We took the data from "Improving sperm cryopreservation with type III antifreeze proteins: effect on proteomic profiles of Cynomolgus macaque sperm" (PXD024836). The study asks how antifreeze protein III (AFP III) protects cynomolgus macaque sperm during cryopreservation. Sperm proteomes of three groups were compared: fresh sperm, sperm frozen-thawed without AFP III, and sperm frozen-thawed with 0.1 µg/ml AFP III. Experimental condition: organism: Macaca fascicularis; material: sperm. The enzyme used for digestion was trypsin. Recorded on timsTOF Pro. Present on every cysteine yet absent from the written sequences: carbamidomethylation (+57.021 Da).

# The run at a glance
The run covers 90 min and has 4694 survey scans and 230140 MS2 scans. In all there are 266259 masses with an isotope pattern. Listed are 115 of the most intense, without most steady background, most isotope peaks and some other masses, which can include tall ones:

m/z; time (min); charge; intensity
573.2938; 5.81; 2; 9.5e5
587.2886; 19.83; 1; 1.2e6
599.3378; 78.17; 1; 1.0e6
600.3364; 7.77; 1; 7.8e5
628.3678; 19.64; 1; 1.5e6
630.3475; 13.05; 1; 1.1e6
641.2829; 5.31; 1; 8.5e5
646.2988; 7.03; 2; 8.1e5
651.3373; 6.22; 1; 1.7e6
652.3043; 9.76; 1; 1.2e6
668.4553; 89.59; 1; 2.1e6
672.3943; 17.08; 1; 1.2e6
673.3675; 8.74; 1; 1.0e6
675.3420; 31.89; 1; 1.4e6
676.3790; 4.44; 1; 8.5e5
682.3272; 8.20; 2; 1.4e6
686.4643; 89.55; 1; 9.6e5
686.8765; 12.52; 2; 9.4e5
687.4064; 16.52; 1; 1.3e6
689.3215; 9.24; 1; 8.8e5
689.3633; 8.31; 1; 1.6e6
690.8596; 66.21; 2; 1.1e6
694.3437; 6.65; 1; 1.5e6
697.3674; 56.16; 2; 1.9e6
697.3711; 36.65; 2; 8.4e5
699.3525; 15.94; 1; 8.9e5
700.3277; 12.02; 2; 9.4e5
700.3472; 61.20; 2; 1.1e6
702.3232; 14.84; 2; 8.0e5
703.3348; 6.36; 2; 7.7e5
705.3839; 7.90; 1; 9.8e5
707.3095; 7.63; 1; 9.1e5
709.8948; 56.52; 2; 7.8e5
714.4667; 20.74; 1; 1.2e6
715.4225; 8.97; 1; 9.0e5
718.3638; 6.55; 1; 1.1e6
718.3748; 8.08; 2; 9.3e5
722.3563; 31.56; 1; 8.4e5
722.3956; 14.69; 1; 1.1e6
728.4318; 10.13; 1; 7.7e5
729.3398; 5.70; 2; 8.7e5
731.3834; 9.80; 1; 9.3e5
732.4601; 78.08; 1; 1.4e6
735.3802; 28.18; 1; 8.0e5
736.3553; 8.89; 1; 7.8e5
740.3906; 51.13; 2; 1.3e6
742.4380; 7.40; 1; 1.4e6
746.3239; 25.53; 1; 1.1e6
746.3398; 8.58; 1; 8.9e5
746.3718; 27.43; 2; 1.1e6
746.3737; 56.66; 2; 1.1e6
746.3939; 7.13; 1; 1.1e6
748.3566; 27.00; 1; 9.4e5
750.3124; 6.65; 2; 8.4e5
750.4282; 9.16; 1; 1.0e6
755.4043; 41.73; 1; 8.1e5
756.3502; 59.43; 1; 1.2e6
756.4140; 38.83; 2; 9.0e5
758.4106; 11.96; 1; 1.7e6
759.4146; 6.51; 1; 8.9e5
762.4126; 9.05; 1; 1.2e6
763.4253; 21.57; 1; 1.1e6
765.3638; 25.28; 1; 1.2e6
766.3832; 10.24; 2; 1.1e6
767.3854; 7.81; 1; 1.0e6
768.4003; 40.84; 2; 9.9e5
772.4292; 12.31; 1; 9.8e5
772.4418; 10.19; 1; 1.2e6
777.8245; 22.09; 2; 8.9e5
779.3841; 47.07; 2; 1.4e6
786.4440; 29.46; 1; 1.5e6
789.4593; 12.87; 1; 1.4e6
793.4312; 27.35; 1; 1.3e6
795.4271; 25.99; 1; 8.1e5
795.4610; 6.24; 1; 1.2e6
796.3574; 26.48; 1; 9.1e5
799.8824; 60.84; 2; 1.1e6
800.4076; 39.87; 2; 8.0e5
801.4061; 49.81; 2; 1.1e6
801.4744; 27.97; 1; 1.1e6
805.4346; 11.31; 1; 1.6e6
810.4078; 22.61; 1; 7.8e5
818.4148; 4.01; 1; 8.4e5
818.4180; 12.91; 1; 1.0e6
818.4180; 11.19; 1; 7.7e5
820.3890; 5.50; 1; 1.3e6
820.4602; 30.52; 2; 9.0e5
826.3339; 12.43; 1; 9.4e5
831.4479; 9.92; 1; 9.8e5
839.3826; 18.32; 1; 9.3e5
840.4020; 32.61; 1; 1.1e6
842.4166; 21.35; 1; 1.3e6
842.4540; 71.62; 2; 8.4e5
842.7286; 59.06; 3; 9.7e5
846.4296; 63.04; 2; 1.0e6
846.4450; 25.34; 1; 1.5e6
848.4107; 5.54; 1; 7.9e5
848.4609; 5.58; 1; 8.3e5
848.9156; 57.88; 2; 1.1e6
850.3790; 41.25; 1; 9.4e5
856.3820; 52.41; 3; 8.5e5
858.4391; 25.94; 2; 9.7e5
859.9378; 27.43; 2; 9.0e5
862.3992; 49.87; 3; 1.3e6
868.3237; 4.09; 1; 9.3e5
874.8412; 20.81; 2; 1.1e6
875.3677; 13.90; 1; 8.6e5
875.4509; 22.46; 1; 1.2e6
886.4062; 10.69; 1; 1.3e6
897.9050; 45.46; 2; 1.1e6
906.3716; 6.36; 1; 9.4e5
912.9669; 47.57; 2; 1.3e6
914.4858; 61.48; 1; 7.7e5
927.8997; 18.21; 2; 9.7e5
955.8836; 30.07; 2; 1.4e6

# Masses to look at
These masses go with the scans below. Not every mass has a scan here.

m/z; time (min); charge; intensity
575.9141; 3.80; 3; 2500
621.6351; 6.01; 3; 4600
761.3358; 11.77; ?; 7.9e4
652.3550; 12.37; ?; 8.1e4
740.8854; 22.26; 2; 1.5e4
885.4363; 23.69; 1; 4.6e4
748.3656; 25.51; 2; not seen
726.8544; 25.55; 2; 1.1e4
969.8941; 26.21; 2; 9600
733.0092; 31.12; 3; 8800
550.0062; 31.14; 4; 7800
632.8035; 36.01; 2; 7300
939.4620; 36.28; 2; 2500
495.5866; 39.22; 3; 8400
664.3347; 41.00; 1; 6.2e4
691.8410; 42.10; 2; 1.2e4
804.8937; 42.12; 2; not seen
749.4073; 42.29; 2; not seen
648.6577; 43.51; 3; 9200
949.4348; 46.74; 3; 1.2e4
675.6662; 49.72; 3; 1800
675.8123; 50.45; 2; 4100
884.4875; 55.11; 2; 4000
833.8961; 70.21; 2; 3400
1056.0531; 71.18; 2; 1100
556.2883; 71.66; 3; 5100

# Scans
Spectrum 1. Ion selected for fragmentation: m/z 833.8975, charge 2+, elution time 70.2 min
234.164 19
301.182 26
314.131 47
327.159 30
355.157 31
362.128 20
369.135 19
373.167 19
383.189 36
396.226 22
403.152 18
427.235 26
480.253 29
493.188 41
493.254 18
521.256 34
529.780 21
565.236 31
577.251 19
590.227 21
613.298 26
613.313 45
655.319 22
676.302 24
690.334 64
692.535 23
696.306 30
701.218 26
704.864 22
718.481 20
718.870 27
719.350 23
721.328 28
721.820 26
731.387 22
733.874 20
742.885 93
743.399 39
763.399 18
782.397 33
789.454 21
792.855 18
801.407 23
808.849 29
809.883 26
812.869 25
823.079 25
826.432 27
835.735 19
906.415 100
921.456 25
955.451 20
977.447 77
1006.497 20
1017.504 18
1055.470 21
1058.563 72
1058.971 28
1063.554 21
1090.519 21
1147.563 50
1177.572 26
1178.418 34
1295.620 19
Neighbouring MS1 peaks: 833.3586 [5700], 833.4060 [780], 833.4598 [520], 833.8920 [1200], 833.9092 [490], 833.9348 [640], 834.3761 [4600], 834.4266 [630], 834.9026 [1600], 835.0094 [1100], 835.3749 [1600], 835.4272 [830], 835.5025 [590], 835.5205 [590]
Assignment: GN[+0.9840]SIFGLAPMLSDTDK (good, 85%); or something else (speculative, 15%)
Annotation:
b4-H2O 355.157
b4 373.167
y5 565.236
b6 577.251
b7 690.334
y8 906.415
y9 977.447
y10 1090.519
y11 1147.563

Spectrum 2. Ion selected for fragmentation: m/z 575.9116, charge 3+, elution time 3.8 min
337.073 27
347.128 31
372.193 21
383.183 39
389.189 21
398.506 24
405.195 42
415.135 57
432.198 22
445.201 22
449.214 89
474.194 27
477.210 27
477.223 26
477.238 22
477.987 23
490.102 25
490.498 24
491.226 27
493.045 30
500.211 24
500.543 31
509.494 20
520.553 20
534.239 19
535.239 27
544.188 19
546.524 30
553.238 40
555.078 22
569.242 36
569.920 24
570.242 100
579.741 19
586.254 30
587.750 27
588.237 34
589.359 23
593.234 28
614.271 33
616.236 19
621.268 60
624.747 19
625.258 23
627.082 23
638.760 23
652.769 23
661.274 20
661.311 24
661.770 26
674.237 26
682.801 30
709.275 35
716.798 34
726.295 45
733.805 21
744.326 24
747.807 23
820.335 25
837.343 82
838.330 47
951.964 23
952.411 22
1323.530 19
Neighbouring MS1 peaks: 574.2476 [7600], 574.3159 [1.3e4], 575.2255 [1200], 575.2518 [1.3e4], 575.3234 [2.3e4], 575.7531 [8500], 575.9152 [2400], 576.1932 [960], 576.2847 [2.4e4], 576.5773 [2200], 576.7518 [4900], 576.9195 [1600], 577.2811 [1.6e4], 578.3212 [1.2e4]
Assignment: KN[-17.0265]NHHFQSESEEEK (speculative, 20%); or KNN[-17.0265]HHFQSESEEEK (speculative, 20%); or something else (tentative, 60%)
Annotation under the best match:
y3 405.195
b7++ 445.201
y8-H2O++ 474.194
b4 477.223
y4 534.239
b9++ 553.238
prec-H2O+++ 569.920
prec-NH3+++ 570.242
b10-H2O++ 587.750
b10-NH3++ 588.237
b5 614.271
y5 621.268
y10++ 625.258
b11-NH3++ 652.769
b11++ 661.274
b11++ iso1 661.770
b12-H2O++ 716.798
b6-NH3 744.326
y7 837.343

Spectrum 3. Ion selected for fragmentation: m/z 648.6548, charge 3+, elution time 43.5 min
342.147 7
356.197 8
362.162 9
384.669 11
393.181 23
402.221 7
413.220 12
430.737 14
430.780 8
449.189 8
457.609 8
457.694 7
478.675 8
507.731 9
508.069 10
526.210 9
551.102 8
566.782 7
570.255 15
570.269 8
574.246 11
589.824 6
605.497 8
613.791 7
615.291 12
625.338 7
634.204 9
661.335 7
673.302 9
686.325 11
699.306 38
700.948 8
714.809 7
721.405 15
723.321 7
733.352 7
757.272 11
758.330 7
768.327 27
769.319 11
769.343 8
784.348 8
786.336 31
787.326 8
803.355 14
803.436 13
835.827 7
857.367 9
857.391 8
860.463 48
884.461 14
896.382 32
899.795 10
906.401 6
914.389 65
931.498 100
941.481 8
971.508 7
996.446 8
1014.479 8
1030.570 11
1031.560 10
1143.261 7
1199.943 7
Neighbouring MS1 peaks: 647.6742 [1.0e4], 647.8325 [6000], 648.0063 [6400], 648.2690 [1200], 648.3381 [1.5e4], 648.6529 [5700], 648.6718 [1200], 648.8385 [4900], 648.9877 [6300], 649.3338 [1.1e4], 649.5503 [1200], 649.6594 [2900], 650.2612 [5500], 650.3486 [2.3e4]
Assignment: GHVFEESQVAGT[-18.0106]PMFVVK (speculative, 35%); or something else (fair, 65%)
Annotation:
b7-H2O++ 384.669
y7++ 402.221
y8++ 430.737
b8-NH3++ 449.189
b8++ 457.694
b5 570.269
b6 699.306
b7-H2O 768.327
b7 786.336
y7 803.436
y8 860.463
b8-H2O 896.382
b8 914.389
y9 931.498
b9-NH3 996.446
y10 1030.570

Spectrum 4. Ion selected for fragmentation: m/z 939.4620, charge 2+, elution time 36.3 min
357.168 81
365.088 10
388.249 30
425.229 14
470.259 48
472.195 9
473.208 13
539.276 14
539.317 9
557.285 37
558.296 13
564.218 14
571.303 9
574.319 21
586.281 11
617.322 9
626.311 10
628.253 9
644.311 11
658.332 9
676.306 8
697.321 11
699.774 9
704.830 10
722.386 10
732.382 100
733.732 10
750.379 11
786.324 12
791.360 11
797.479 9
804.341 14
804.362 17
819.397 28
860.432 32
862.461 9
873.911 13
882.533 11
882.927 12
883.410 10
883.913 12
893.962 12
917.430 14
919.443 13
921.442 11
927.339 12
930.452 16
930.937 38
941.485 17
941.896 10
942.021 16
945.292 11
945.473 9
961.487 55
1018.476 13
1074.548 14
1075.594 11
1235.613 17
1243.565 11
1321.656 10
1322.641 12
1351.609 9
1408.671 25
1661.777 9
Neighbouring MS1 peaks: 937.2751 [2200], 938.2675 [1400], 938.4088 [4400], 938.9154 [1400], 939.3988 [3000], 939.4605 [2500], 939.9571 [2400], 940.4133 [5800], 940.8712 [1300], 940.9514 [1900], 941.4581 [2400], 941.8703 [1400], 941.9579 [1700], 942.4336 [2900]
Assignment: LQDLSSCITQGTDAAVAK (firm, 99%)
Annotation:
b3 357.168
y4 388.249
b4 470.259
b5-H2O 539.276
b5 557.285
y6 574.319
b6-H2O 626.311
b6 644.311
y7-NH3 658.332
y14++ 704.830
y8 732.382
b7-H2O 786.324
b7 804.362
y9 860.432
y17-H2O++ 873.911
y17++ 882.927
b8 917.430
prec-H2O++ 930.452
prec-NH3++ 930.937
y10 961.487
b9 1018.476
y11 1074.548
y13 1321.656
y14 1408.671

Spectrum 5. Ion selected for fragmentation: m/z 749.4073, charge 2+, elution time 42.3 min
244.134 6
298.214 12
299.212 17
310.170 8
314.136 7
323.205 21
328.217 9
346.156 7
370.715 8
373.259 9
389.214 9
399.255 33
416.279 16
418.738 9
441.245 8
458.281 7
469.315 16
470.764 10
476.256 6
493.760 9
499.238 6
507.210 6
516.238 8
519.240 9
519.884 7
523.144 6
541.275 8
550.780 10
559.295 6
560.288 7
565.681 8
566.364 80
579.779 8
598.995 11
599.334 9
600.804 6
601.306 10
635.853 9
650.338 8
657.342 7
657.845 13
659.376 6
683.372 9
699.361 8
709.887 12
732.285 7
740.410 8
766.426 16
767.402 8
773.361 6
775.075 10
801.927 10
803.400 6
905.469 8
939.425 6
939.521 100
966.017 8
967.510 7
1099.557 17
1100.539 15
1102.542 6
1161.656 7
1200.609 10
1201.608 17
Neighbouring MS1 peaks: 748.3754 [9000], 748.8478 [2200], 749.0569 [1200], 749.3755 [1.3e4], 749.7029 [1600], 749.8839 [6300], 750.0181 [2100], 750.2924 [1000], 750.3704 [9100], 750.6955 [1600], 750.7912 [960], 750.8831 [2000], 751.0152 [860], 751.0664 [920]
Assignment: AILTCPFEPPKPK (firm, 99%)
Annotation:
b3 298.214
internal PPK 323.205
b4 399.255
y4 469.315
b5-H2O 541.275
b5 559.295
y5 566.364
y10++ 600.804
y11++ 657.342
prec-H2O++ 740.410
b7 803.400
y8 939.521
y9 1099.557
y10 1200.609

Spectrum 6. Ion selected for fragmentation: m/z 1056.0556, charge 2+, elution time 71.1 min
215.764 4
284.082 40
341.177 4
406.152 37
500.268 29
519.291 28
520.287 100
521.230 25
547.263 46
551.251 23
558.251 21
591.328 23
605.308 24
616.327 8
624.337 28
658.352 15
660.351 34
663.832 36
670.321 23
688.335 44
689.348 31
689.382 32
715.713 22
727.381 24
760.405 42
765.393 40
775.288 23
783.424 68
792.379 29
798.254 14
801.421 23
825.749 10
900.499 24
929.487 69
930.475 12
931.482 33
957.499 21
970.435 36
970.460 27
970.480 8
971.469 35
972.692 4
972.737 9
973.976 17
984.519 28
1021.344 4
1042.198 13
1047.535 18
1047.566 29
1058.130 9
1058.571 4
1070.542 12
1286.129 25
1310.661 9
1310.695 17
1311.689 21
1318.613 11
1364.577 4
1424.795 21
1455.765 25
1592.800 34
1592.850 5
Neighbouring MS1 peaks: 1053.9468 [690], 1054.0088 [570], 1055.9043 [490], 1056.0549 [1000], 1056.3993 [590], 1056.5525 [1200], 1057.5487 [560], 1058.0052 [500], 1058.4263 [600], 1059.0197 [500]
Assignment: none found

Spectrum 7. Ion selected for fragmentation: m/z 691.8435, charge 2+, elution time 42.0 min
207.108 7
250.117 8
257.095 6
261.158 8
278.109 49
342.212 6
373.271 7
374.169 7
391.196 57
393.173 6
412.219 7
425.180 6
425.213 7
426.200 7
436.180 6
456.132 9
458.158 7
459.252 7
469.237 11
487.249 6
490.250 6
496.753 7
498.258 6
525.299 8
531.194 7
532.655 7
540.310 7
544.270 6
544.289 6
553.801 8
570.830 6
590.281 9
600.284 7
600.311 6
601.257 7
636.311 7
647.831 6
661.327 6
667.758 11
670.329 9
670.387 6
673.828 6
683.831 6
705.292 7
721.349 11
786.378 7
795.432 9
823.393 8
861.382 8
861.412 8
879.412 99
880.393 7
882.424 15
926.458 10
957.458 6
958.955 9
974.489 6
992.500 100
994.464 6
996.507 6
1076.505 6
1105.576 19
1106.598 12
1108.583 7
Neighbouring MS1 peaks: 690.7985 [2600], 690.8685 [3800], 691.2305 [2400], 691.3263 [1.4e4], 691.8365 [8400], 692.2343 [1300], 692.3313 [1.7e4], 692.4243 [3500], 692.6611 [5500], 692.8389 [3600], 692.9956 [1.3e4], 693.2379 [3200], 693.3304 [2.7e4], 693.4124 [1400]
Assignment: YNILGTNTIMDK (fair, 80%); or something else (speculative, 20%)
Annotation:
a2 250.117
b2 278.109
b3-NH3 374.169
b3 391.196
y3 393.173
b4-NH3 487.249
y9++ 496.753
b5-NH3 544.270
y10-H2O++ 544.289
y5-NH3 590.281
y6 721.349
y8-H2O 861.412
y8 879.412
y9-H2O 974.489
y9 992.500
y10 1105.576

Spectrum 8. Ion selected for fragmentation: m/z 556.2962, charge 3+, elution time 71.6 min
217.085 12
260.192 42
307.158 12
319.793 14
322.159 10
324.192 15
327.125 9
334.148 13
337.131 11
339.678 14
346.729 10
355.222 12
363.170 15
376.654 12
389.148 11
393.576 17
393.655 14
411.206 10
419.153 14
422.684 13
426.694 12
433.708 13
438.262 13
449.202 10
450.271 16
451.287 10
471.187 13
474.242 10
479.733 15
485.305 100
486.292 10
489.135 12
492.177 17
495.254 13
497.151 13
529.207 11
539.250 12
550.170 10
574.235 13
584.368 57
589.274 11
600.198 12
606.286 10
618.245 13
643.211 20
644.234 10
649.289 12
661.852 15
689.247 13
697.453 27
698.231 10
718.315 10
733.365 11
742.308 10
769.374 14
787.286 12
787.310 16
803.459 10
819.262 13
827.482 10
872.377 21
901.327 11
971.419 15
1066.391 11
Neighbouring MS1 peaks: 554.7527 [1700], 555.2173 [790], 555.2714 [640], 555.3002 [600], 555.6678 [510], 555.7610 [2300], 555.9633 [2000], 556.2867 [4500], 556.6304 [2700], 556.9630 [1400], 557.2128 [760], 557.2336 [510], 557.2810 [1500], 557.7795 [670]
Assignment: ALPFWN[-17.0265]EEIVPQIK (speculative, 35%); or something else (fair, 65%)
Annotation:
y2 260.192
y4 485.305
y5 584.368
y6 697.453
y12-NH3++ 733.365

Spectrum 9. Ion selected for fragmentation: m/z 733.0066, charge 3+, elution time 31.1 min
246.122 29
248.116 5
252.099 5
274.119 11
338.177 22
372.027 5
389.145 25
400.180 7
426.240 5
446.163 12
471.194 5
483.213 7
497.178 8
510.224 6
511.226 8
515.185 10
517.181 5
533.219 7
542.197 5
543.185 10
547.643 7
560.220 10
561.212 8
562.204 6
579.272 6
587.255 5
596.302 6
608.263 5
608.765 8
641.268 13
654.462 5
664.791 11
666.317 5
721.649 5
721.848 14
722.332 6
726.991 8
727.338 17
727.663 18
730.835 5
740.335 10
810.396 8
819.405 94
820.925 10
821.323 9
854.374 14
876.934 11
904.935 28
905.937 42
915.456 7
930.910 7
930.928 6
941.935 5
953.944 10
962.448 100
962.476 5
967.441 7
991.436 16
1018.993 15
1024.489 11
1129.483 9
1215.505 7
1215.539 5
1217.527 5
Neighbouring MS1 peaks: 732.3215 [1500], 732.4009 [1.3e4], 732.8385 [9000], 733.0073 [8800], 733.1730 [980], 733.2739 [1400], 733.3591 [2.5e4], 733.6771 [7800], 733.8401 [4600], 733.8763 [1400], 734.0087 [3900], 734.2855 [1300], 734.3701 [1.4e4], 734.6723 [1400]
Assignment: CIDGNPVLLSHHNVMGDYR (firm, 99%)
Annotation:
a2 246.122
b2 274.119
y2 338.177
b3 389.145
internal IDGN 400.180
b4 446.163
y4 510.224
b5-H2O 542.197
b5-NH3 543.185
y10++ 608.263
y5 641.268
y6-H2O 722.332
prec-H2O+++ 726.991
prec-NH3+++ 727.338
y6 740.335
y14-H2O++ 810.396
y14++ 819.405
y7 854.374
y16++ 904.935
y17-NH3++ 953.944
y17++ 962.448
y8 991.436
y18++ 1018.993
y10 1215.539

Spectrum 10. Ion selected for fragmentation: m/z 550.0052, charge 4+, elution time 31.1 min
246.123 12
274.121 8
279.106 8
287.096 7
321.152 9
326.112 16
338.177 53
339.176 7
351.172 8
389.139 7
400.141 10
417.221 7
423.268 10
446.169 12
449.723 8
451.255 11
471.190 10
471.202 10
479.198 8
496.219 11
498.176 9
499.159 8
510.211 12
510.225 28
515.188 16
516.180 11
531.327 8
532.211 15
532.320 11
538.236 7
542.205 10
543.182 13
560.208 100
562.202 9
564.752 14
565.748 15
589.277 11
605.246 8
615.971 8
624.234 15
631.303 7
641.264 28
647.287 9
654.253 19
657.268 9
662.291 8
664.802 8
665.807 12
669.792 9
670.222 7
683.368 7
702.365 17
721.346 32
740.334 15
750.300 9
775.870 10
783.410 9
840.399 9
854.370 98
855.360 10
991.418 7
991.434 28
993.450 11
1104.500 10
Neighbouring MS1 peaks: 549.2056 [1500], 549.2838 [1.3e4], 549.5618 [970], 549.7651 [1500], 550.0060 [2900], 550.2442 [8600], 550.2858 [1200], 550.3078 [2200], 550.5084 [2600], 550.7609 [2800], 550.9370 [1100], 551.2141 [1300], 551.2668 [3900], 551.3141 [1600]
The same neutral mass as scan 9, in a different charge state and at about the same time. The peaks in common include that scan's b3, b4, y2, y4, y5, y6, y7 and y8.
Assignment: CIDGNPVLLSHHNVMGDYR (firm, 99%)
Annotation:
a2 246.123
b2 274.121
internal DGN 287.096
y2-NH3 321.152
y2 338.177
internal HNV 351.172
b3 389.139
b4 446.169
y8++ 496.219
y4 510.225
a5 532.211
b5-H2O 542.205
b5-NH3 543.182
b5 560.208
y9++ 564.752
y5-NH3 624.234
y5 641.264
b6 657.268
y11++ 664.802
y12++ 721.346
y6 740.334
y7 854.370
y8 991.434

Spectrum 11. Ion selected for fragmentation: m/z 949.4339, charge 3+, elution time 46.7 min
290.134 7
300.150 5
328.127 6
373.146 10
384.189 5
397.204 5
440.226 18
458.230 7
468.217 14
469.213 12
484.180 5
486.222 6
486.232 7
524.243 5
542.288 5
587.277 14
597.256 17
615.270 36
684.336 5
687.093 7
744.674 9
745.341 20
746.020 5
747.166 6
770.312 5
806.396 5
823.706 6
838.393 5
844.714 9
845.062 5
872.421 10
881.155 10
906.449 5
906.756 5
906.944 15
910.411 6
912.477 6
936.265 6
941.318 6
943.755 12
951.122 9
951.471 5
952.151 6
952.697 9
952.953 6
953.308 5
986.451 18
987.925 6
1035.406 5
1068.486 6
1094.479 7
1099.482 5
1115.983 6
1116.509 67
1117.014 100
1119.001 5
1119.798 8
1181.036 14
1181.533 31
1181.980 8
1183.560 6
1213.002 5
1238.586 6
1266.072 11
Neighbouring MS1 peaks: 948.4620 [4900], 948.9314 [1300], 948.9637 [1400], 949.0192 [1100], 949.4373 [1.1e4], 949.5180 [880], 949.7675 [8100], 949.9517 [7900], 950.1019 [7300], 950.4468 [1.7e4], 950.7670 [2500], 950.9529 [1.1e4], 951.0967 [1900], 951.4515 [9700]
Assignment: EWGLEPYCPSTCQRPLPSSTPMPR (good, 90%)
Annotation:
internal GLE 300.150
b3 373.146
internal GLEP 397.204
b4-H2O 468.217
b4 486.232
a5 587.277
b5-H2O 597.256
b5 615.270
y8 872.421
y16++ 906.449
prec-NH3+++ 943.755
y17++ 986.451
b16++ 987.925
b8 1035.406
y19++ 1116.509
y19++ iso1 1117.014
y20++ 1181.036
y20++ iso1 1181.533
y22++ 1266.072

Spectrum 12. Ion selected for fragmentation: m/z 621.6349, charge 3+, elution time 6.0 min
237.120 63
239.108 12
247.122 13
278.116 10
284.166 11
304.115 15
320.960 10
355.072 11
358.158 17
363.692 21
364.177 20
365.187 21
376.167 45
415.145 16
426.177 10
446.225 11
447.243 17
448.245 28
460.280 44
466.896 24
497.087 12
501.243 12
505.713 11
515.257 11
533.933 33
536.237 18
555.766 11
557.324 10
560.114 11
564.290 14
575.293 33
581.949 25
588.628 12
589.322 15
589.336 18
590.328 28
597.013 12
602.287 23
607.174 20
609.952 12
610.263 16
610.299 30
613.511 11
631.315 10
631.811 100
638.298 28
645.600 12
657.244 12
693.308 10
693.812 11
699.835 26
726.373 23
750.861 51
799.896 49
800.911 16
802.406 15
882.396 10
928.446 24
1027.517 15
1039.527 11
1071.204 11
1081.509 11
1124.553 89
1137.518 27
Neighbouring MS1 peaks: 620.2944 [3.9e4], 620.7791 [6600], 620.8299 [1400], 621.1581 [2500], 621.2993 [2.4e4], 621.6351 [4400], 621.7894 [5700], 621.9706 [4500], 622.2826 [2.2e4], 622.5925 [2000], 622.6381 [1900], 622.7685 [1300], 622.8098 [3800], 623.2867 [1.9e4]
Assignment: TYVTHHPVSDHEATLR (firm, 99%)
Annotation:
a2 237.120
internal THH-H2O 358.158
y6++ 363.692
b3 364.177
internal THH 376.167
y4 460.280
internal YVTH 501.243
internal PVSDH 536.237
y5 589.336
b5 602.287
y11++ 631.315
b12-H2O++ 693.308
b12-H2O++ iso1 693.812
y12++ 699.835
y6 726.373
y14++ 799.896
y8 928.446
y9 1027.517
y10 1124.553
b10 1137.518

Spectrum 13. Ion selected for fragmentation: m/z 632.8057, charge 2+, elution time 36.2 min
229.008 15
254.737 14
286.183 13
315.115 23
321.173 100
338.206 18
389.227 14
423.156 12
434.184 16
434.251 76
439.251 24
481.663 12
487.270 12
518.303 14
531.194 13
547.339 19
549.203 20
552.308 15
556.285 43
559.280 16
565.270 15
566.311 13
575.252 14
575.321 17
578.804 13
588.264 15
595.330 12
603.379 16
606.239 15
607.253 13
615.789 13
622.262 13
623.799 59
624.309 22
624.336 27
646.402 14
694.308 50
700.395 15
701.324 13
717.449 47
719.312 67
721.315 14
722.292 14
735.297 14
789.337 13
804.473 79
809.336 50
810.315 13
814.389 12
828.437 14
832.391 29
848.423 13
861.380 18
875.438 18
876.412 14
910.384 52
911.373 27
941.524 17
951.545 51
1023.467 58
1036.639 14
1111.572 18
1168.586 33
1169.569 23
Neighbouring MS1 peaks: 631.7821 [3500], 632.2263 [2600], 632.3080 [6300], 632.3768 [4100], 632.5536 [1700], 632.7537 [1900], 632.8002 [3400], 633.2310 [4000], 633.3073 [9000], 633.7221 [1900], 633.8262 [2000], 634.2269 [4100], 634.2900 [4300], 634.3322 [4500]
Assignment: QILTDEQFDR (firm, 99%)
Annotation:
b3-NH3 338.206
b4-NH3 439.251
y4 565.270
prec-H2O++ 623.799
y5 694.308
y6 809.336
y7 910.384
y8 1023.467

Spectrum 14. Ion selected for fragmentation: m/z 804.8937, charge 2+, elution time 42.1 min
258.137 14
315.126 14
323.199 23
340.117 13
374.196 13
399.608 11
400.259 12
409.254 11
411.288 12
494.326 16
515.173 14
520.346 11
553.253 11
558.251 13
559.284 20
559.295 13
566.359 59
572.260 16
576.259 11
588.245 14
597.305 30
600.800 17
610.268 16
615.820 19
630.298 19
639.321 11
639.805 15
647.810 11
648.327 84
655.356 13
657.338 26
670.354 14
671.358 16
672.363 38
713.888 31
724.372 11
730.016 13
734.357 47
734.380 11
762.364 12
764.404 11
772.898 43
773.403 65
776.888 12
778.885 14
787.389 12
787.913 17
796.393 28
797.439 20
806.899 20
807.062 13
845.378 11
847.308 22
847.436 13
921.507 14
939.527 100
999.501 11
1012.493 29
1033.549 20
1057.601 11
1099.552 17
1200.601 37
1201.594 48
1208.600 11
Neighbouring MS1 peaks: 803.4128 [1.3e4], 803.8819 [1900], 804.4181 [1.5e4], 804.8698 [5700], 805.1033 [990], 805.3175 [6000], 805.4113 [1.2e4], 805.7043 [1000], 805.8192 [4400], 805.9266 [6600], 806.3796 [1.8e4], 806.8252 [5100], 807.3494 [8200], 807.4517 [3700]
Assignment: GSGISSSSVLHGM[+15.9949]VFK (speculative, 35%); or something else (fair, 65%)
Annotation:
b7-H2O 558.251
b7 576.259
y5 597.305
y12-CH4SO++ 615.820
y12-NH3++ 639.321
y12++ 647.810
y14-NH3++ 724.372
y6 734.357
b9 762.364
prec-CH4SO++ 772.898
prec-CH4SO++ iso1 773.403
prec-NH3++ 796.393
y7 847.436
b11 1012.493
y9 1033.549

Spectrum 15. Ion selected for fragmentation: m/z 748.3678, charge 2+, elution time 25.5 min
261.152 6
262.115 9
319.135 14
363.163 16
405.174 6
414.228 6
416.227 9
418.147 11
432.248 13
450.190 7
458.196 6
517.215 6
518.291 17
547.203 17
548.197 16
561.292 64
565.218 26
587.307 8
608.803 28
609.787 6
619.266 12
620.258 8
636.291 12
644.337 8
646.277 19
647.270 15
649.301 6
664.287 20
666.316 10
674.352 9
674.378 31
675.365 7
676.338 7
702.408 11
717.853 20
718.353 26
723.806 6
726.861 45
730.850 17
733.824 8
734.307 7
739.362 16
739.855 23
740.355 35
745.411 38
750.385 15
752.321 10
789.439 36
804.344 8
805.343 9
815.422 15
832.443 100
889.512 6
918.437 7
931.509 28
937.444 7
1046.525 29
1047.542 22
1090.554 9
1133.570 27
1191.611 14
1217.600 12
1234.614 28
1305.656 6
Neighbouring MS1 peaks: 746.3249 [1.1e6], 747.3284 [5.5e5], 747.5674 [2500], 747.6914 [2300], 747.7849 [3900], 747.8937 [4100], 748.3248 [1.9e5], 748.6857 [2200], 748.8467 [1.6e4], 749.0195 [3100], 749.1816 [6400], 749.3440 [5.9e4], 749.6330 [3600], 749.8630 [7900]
Assignment: FNTSDVSAIEK[+43.0058]NK (good, 90%)
Annotation:
y2 261.152
b2 262.115
b3 363.163
internal IEK[+43.0058] 414.228
y3 432.248
b4 450.190
b5-H2O 547.203
b5-NH3 548.197
y4 561.292
b5 565.218
y11-H2O++ 608.803
a6 636.291
b6-H2O 646.277
b6 664.287
y5 674.378
prec-H2O++ 739.362
prec-NH3++ 739.855
prec-NH3++ iso1 740.355
y6 745.411
b8-H2O 804.344
y7-NH3 815.422
y7 832.443
y8 931.509
y9 1046.525
y10 1133.570
y11 1234.614

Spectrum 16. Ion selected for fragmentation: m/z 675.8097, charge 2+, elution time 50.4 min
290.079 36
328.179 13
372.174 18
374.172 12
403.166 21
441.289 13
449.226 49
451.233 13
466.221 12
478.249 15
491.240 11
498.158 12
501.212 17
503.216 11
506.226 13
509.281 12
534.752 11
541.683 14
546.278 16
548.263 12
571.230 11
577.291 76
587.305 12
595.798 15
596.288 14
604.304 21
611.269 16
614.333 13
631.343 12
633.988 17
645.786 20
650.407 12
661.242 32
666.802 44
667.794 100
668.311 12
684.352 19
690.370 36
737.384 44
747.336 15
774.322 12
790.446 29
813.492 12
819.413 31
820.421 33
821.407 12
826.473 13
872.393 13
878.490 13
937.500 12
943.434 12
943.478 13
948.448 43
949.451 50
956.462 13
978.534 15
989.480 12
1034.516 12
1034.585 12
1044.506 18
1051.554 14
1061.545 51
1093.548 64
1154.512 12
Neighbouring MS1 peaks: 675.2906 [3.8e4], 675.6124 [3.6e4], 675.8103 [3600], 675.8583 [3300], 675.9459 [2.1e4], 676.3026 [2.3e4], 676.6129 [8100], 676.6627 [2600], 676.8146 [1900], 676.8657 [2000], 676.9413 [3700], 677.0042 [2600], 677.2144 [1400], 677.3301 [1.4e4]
Assignment: CELEELQHHR (firm, 99%)
Annotation:
b2 290.079
internal ELE 372.174
b3 403.166
y3 449.226
y7-NH3++ 466.221
internal ELEE 501.212
y4 577.291
y9++ 595.798
b5 661.242
prec-H2O++ 666.802
y5 690.370
b6 774.322
y6 819.413
y7 948.448
y7 iso1 949.451
y8-NH3 1044.506
y8 1061.545

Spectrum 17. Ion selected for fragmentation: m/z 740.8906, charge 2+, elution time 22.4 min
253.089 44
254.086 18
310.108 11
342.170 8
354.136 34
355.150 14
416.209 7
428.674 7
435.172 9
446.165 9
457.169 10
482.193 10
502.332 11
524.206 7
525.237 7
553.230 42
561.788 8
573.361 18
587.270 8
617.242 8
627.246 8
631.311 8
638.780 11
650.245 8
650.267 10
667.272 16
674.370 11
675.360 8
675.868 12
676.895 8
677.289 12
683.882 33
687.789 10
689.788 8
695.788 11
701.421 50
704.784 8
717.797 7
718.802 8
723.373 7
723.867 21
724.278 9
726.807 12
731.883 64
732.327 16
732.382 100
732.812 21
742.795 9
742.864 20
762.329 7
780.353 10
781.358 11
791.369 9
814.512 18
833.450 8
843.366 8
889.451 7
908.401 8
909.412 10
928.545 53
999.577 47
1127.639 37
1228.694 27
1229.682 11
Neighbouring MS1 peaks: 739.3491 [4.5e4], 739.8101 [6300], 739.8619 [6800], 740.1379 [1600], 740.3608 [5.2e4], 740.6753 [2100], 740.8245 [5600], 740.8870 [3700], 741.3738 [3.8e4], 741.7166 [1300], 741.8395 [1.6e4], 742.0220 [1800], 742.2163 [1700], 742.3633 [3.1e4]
Assignment: DHTQANIQATLIR (firm, 99%)
Annotation:
b2 253.089
b3 354.136
b4 482.193
y4 502.332
a5 525.237
b5 553.230
y5 573.361
b6-NH3 650.245
b6 667.272
y12-H2O++ 674.370
y6 701.421
prec-H2O++ 731.883
prec-H2O++ iso1 732.382
b7 780.353
y7 814.512
y8 928.545
y9 999.577
y10 1127.639
y11 1228.694

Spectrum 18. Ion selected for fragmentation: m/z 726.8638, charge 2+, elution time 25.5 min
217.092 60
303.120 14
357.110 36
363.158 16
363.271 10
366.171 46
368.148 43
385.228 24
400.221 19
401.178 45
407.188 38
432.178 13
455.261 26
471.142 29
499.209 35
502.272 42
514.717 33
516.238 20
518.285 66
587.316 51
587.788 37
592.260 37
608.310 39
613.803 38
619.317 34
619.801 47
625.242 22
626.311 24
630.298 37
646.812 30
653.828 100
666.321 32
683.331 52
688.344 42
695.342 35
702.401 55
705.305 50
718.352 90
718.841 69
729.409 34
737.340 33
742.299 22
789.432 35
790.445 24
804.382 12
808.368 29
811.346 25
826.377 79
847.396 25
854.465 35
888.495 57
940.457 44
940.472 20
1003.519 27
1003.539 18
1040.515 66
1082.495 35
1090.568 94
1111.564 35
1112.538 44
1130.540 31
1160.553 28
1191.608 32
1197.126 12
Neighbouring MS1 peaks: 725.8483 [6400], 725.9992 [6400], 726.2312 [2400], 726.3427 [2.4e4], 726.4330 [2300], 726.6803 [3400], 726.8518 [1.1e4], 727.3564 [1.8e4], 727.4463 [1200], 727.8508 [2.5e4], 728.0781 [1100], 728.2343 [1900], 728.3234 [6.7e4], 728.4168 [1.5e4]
Compared with scan 15, this peptide measures about 43.01 Da lighter. Shared peaks include that scan's b3. Moved by the same mass: that scan's y4 to 518.285, y6 to 702.401, y7 to 789.432, y8 to 888.495, y9 to 1003.539.
Assignment: FNTSDVSAIEKNK (firm, 99%)
Annotation:
b3 363.158
b4-H2O 432.178
y9++ 502.272
y4 518.285
y11-H2O++ 587.316
b11-H2O++ 587.788
b12++ 653.828
y6 702.401
prec-NH3++ 718.352
y7 789.432
y8 888.495
y9 1003.539
y10 1090.568
y11 1191.608
Likely also present: AGAGSATLSMAYAGAR [z=2] - b7 516.238, y6 608.310, y8 826.377, b10 847.396, y10 1040.515

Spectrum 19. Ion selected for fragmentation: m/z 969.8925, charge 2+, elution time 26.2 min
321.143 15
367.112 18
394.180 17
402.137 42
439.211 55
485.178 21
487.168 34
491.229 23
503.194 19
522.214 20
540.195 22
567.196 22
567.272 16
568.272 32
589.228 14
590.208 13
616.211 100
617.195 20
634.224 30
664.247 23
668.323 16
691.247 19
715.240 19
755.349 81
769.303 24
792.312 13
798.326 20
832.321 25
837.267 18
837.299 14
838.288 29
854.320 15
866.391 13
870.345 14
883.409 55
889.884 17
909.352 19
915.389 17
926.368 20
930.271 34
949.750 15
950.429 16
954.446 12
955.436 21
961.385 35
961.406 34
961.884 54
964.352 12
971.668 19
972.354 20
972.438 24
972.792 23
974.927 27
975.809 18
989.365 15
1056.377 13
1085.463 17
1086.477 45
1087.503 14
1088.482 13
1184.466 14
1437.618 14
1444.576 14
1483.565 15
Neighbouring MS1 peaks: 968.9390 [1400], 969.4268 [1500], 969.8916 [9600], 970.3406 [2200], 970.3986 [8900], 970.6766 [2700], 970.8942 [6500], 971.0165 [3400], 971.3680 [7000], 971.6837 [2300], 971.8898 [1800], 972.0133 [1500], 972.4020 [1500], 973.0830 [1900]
Assignment: CPGSTMGYMAQSTQYEK (firm, 99%)
Annotation:
b4 402.137
y3 439.211
b5-H2O 485.178
b5 503.194
internal TQYE 522.214
y4 567.272
b6-H2O 616.211
b6 634.224
y5 668.323
b7 691.247
y6 755.349
b8 854.320
y7-NH3 866.391
y7 883.409
y16++ 889.884
y8 954.446
prec-NH3++ 961.385
prec-NH3++ iso1 961.884
b10 1056.377
y9 1085.463
b11 1184.466
b14-NH3 1483.565

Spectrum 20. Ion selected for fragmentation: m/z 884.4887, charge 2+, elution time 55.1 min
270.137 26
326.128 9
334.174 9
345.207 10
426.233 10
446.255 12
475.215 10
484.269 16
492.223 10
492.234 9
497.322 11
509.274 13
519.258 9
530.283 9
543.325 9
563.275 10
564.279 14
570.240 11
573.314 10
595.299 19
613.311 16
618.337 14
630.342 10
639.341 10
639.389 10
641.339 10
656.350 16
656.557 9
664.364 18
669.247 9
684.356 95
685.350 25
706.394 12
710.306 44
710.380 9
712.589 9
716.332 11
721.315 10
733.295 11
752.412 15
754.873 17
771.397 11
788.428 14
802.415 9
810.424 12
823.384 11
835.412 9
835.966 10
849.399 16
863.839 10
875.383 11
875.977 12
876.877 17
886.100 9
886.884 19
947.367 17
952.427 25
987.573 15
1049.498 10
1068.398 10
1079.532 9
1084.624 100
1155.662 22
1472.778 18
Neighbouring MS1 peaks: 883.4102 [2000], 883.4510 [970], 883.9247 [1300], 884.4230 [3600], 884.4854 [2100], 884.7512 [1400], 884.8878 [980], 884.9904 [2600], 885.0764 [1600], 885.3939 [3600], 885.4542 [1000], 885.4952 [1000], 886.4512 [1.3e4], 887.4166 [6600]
Assignment: PVVSTEAPPIIFATPTK (firm, 99%)
Annotation:
y3 345.207
y4 446.255
b5 484.269
b6-H2O 595.299
b6 613.311
y6 664.364
y16++ 835.966
prec-NH3++ 875.977
y9 987.573
y10 1084.624
y11 1155.662
y14 1472.778

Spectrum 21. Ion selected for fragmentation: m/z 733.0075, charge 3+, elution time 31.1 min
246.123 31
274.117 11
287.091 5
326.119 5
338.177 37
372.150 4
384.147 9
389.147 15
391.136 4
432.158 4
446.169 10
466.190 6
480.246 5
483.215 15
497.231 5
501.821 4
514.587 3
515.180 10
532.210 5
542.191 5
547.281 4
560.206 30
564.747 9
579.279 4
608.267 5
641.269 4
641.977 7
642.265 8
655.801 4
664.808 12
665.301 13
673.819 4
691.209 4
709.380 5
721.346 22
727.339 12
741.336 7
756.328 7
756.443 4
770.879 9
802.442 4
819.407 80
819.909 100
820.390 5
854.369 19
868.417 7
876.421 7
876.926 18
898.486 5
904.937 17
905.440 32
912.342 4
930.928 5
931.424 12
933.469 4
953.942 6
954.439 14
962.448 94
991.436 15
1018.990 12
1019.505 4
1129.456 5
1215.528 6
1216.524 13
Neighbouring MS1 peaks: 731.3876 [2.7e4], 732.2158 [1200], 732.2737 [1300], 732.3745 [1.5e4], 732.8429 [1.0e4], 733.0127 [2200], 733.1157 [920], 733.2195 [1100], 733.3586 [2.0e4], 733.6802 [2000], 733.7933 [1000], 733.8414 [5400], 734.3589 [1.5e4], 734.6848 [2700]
Same precursor as scan 9 and at about the same time. Shared peaks include scan 9's y7, y8, y10, y10++, y14++, y16++, y17++ and y18++.
Assignment: CIDGNPVLLSHHNVMGDYR (firm, 99%)
Annotation:
a2 246.123
b2 274.117
y2 338.177
internal DGNP 384.147
b3 389.147
b4 446.169
a5 532.210
b5-H2O 542.191
b5 560.206
y9++ 564.747
y10++ 608.267
y5 641.269
y11-H2O++ 655.801
y11++ 664.808
y12++ 721.346
prec-NH3+++ 727.339
b7 756.328
y13++ 770.879
y14++ 819.407
y14++ iso1 819.909
y7 854.369
y15++ 876.421
y16++ 904.937
y16++ iso1 905.440
y17-NH3++ 953.942
y17++ 962.448
y8 991.436
y18++ 1018.990
y10 1215.528

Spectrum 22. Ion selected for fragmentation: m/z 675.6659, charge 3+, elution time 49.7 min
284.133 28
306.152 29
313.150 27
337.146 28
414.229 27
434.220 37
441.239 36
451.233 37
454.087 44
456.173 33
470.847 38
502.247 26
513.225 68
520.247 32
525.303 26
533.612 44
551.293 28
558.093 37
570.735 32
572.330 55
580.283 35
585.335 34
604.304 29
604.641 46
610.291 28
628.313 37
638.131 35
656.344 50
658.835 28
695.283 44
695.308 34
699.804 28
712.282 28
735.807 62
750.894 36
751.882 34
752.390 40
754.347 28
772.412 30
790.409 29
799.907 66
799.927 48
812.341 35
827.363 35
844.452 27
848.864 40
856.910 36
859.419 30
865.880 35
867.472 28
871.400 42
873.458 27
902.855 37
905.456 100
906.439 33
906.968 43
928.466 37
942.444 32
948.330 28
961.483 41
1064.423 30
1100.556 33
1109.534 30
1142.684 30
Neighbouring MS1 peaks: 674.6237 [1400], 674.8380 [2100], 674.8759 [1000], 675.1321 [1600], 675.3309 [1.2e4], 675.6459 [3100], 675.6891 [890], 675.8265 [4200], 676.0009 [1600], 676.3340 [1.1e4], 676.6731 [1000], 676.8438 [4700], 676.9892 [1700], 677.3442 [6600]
Assignment: SQPDPGELTDLTAQHFIR (tentative, 60%); or something else (tentative, 40%)
Annotation:
b3 313.150
y4 572.330
y13++ 750.894
y14-H2O++ 790.409
y16++ 905.456

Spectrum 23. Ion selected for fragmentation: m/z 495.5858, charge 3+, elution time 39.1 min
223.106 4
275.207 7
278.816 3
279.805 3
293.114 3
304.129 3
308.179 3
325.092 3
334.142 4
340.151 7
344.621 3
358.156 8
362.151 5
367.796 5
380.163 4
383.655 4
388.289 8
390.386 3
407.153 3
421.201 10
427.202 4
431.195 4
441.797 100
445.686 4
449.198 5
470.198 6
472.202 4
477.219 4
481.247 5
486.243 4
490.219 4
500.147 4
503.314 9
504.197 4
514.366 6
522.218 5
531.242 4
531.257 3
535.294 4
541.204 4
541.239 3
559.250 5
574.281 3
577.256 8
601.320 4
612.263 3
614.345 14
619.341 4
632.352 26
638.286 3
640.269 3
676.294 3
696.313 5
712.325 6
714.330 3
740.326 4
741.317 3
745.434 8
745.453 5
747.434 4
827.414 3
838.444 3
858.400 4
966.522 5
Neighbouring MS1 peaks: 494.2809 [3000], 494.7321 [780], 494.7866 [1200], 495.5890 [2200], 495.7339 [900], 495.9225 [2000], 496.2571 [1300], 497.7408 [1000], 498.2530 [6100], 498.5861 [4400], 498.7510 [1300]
Assignment: PTSYAGYIEDLKK (firm, 99%)
Annotation:
y2 275.207
internal IED 358.156
y3 388.289
b4-H2O 431.195
b4 449.198
y4 503.314
b6-H2O 559.250
b6 577.256
y5-H2O 614.345
y5 632.352
a7 712.325
b7 740.326
y6 745.453

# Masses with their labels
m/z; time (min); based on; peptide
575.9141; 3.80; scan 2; KN[-17.0265]NHHFQSESEEEK (only a guess)
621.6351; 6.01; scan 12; TYVTHHPVSDHEATLR
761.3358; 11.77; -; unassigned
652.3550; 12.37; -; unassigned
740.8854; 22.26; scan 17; DHTQANIQATLIR
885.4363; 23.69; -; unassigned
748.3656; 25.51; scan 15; FNTSDVSAIEK[+43.0058]NK
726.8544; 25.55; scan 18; FNTSDVSAIEKNK
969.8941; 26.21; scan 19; CPGSTMGYMAQSTQYEK
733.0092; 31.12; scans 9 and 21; CIDGNPVLLSHHNVMGDYR
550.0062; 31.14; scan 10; CIDGNPVLLSHHNVMGDYR
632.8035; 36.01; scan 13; QILTDEQFDR
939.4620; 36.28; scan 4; LQDLSSCITQGTDAAVAK
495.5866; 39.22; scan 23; PTSYAGYIEDLKK
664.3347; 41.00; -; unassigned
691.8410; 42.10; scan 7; YNILGTNTIMDK (uncertain)
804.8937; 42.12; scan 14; GSGISSSSVLHGM[+15.9949]VFK (only a guess)
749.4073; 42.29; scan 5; AILTCPFEPPKPK
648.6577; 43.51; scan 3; GHVFEESQVAGT[-18.0106]PMFVVK (only a guess)
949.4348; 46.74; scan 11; EWGLEPYCPSTCQRPLPSSTPMPR
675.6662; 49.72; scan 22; SQPDPGELTDLTAQHFIR (uncertain)
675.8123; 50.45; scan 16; CELEELQHHR
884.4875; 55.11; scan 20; PVVSTEAPPIIFATPTK
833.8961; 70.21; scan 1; GN[+0.9840]SIFGLAPMLSDTDK
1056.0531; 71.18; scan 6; unassigned
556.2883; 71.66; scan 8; ALPFWN[-17.0265]EEIVPQIK (only a guess)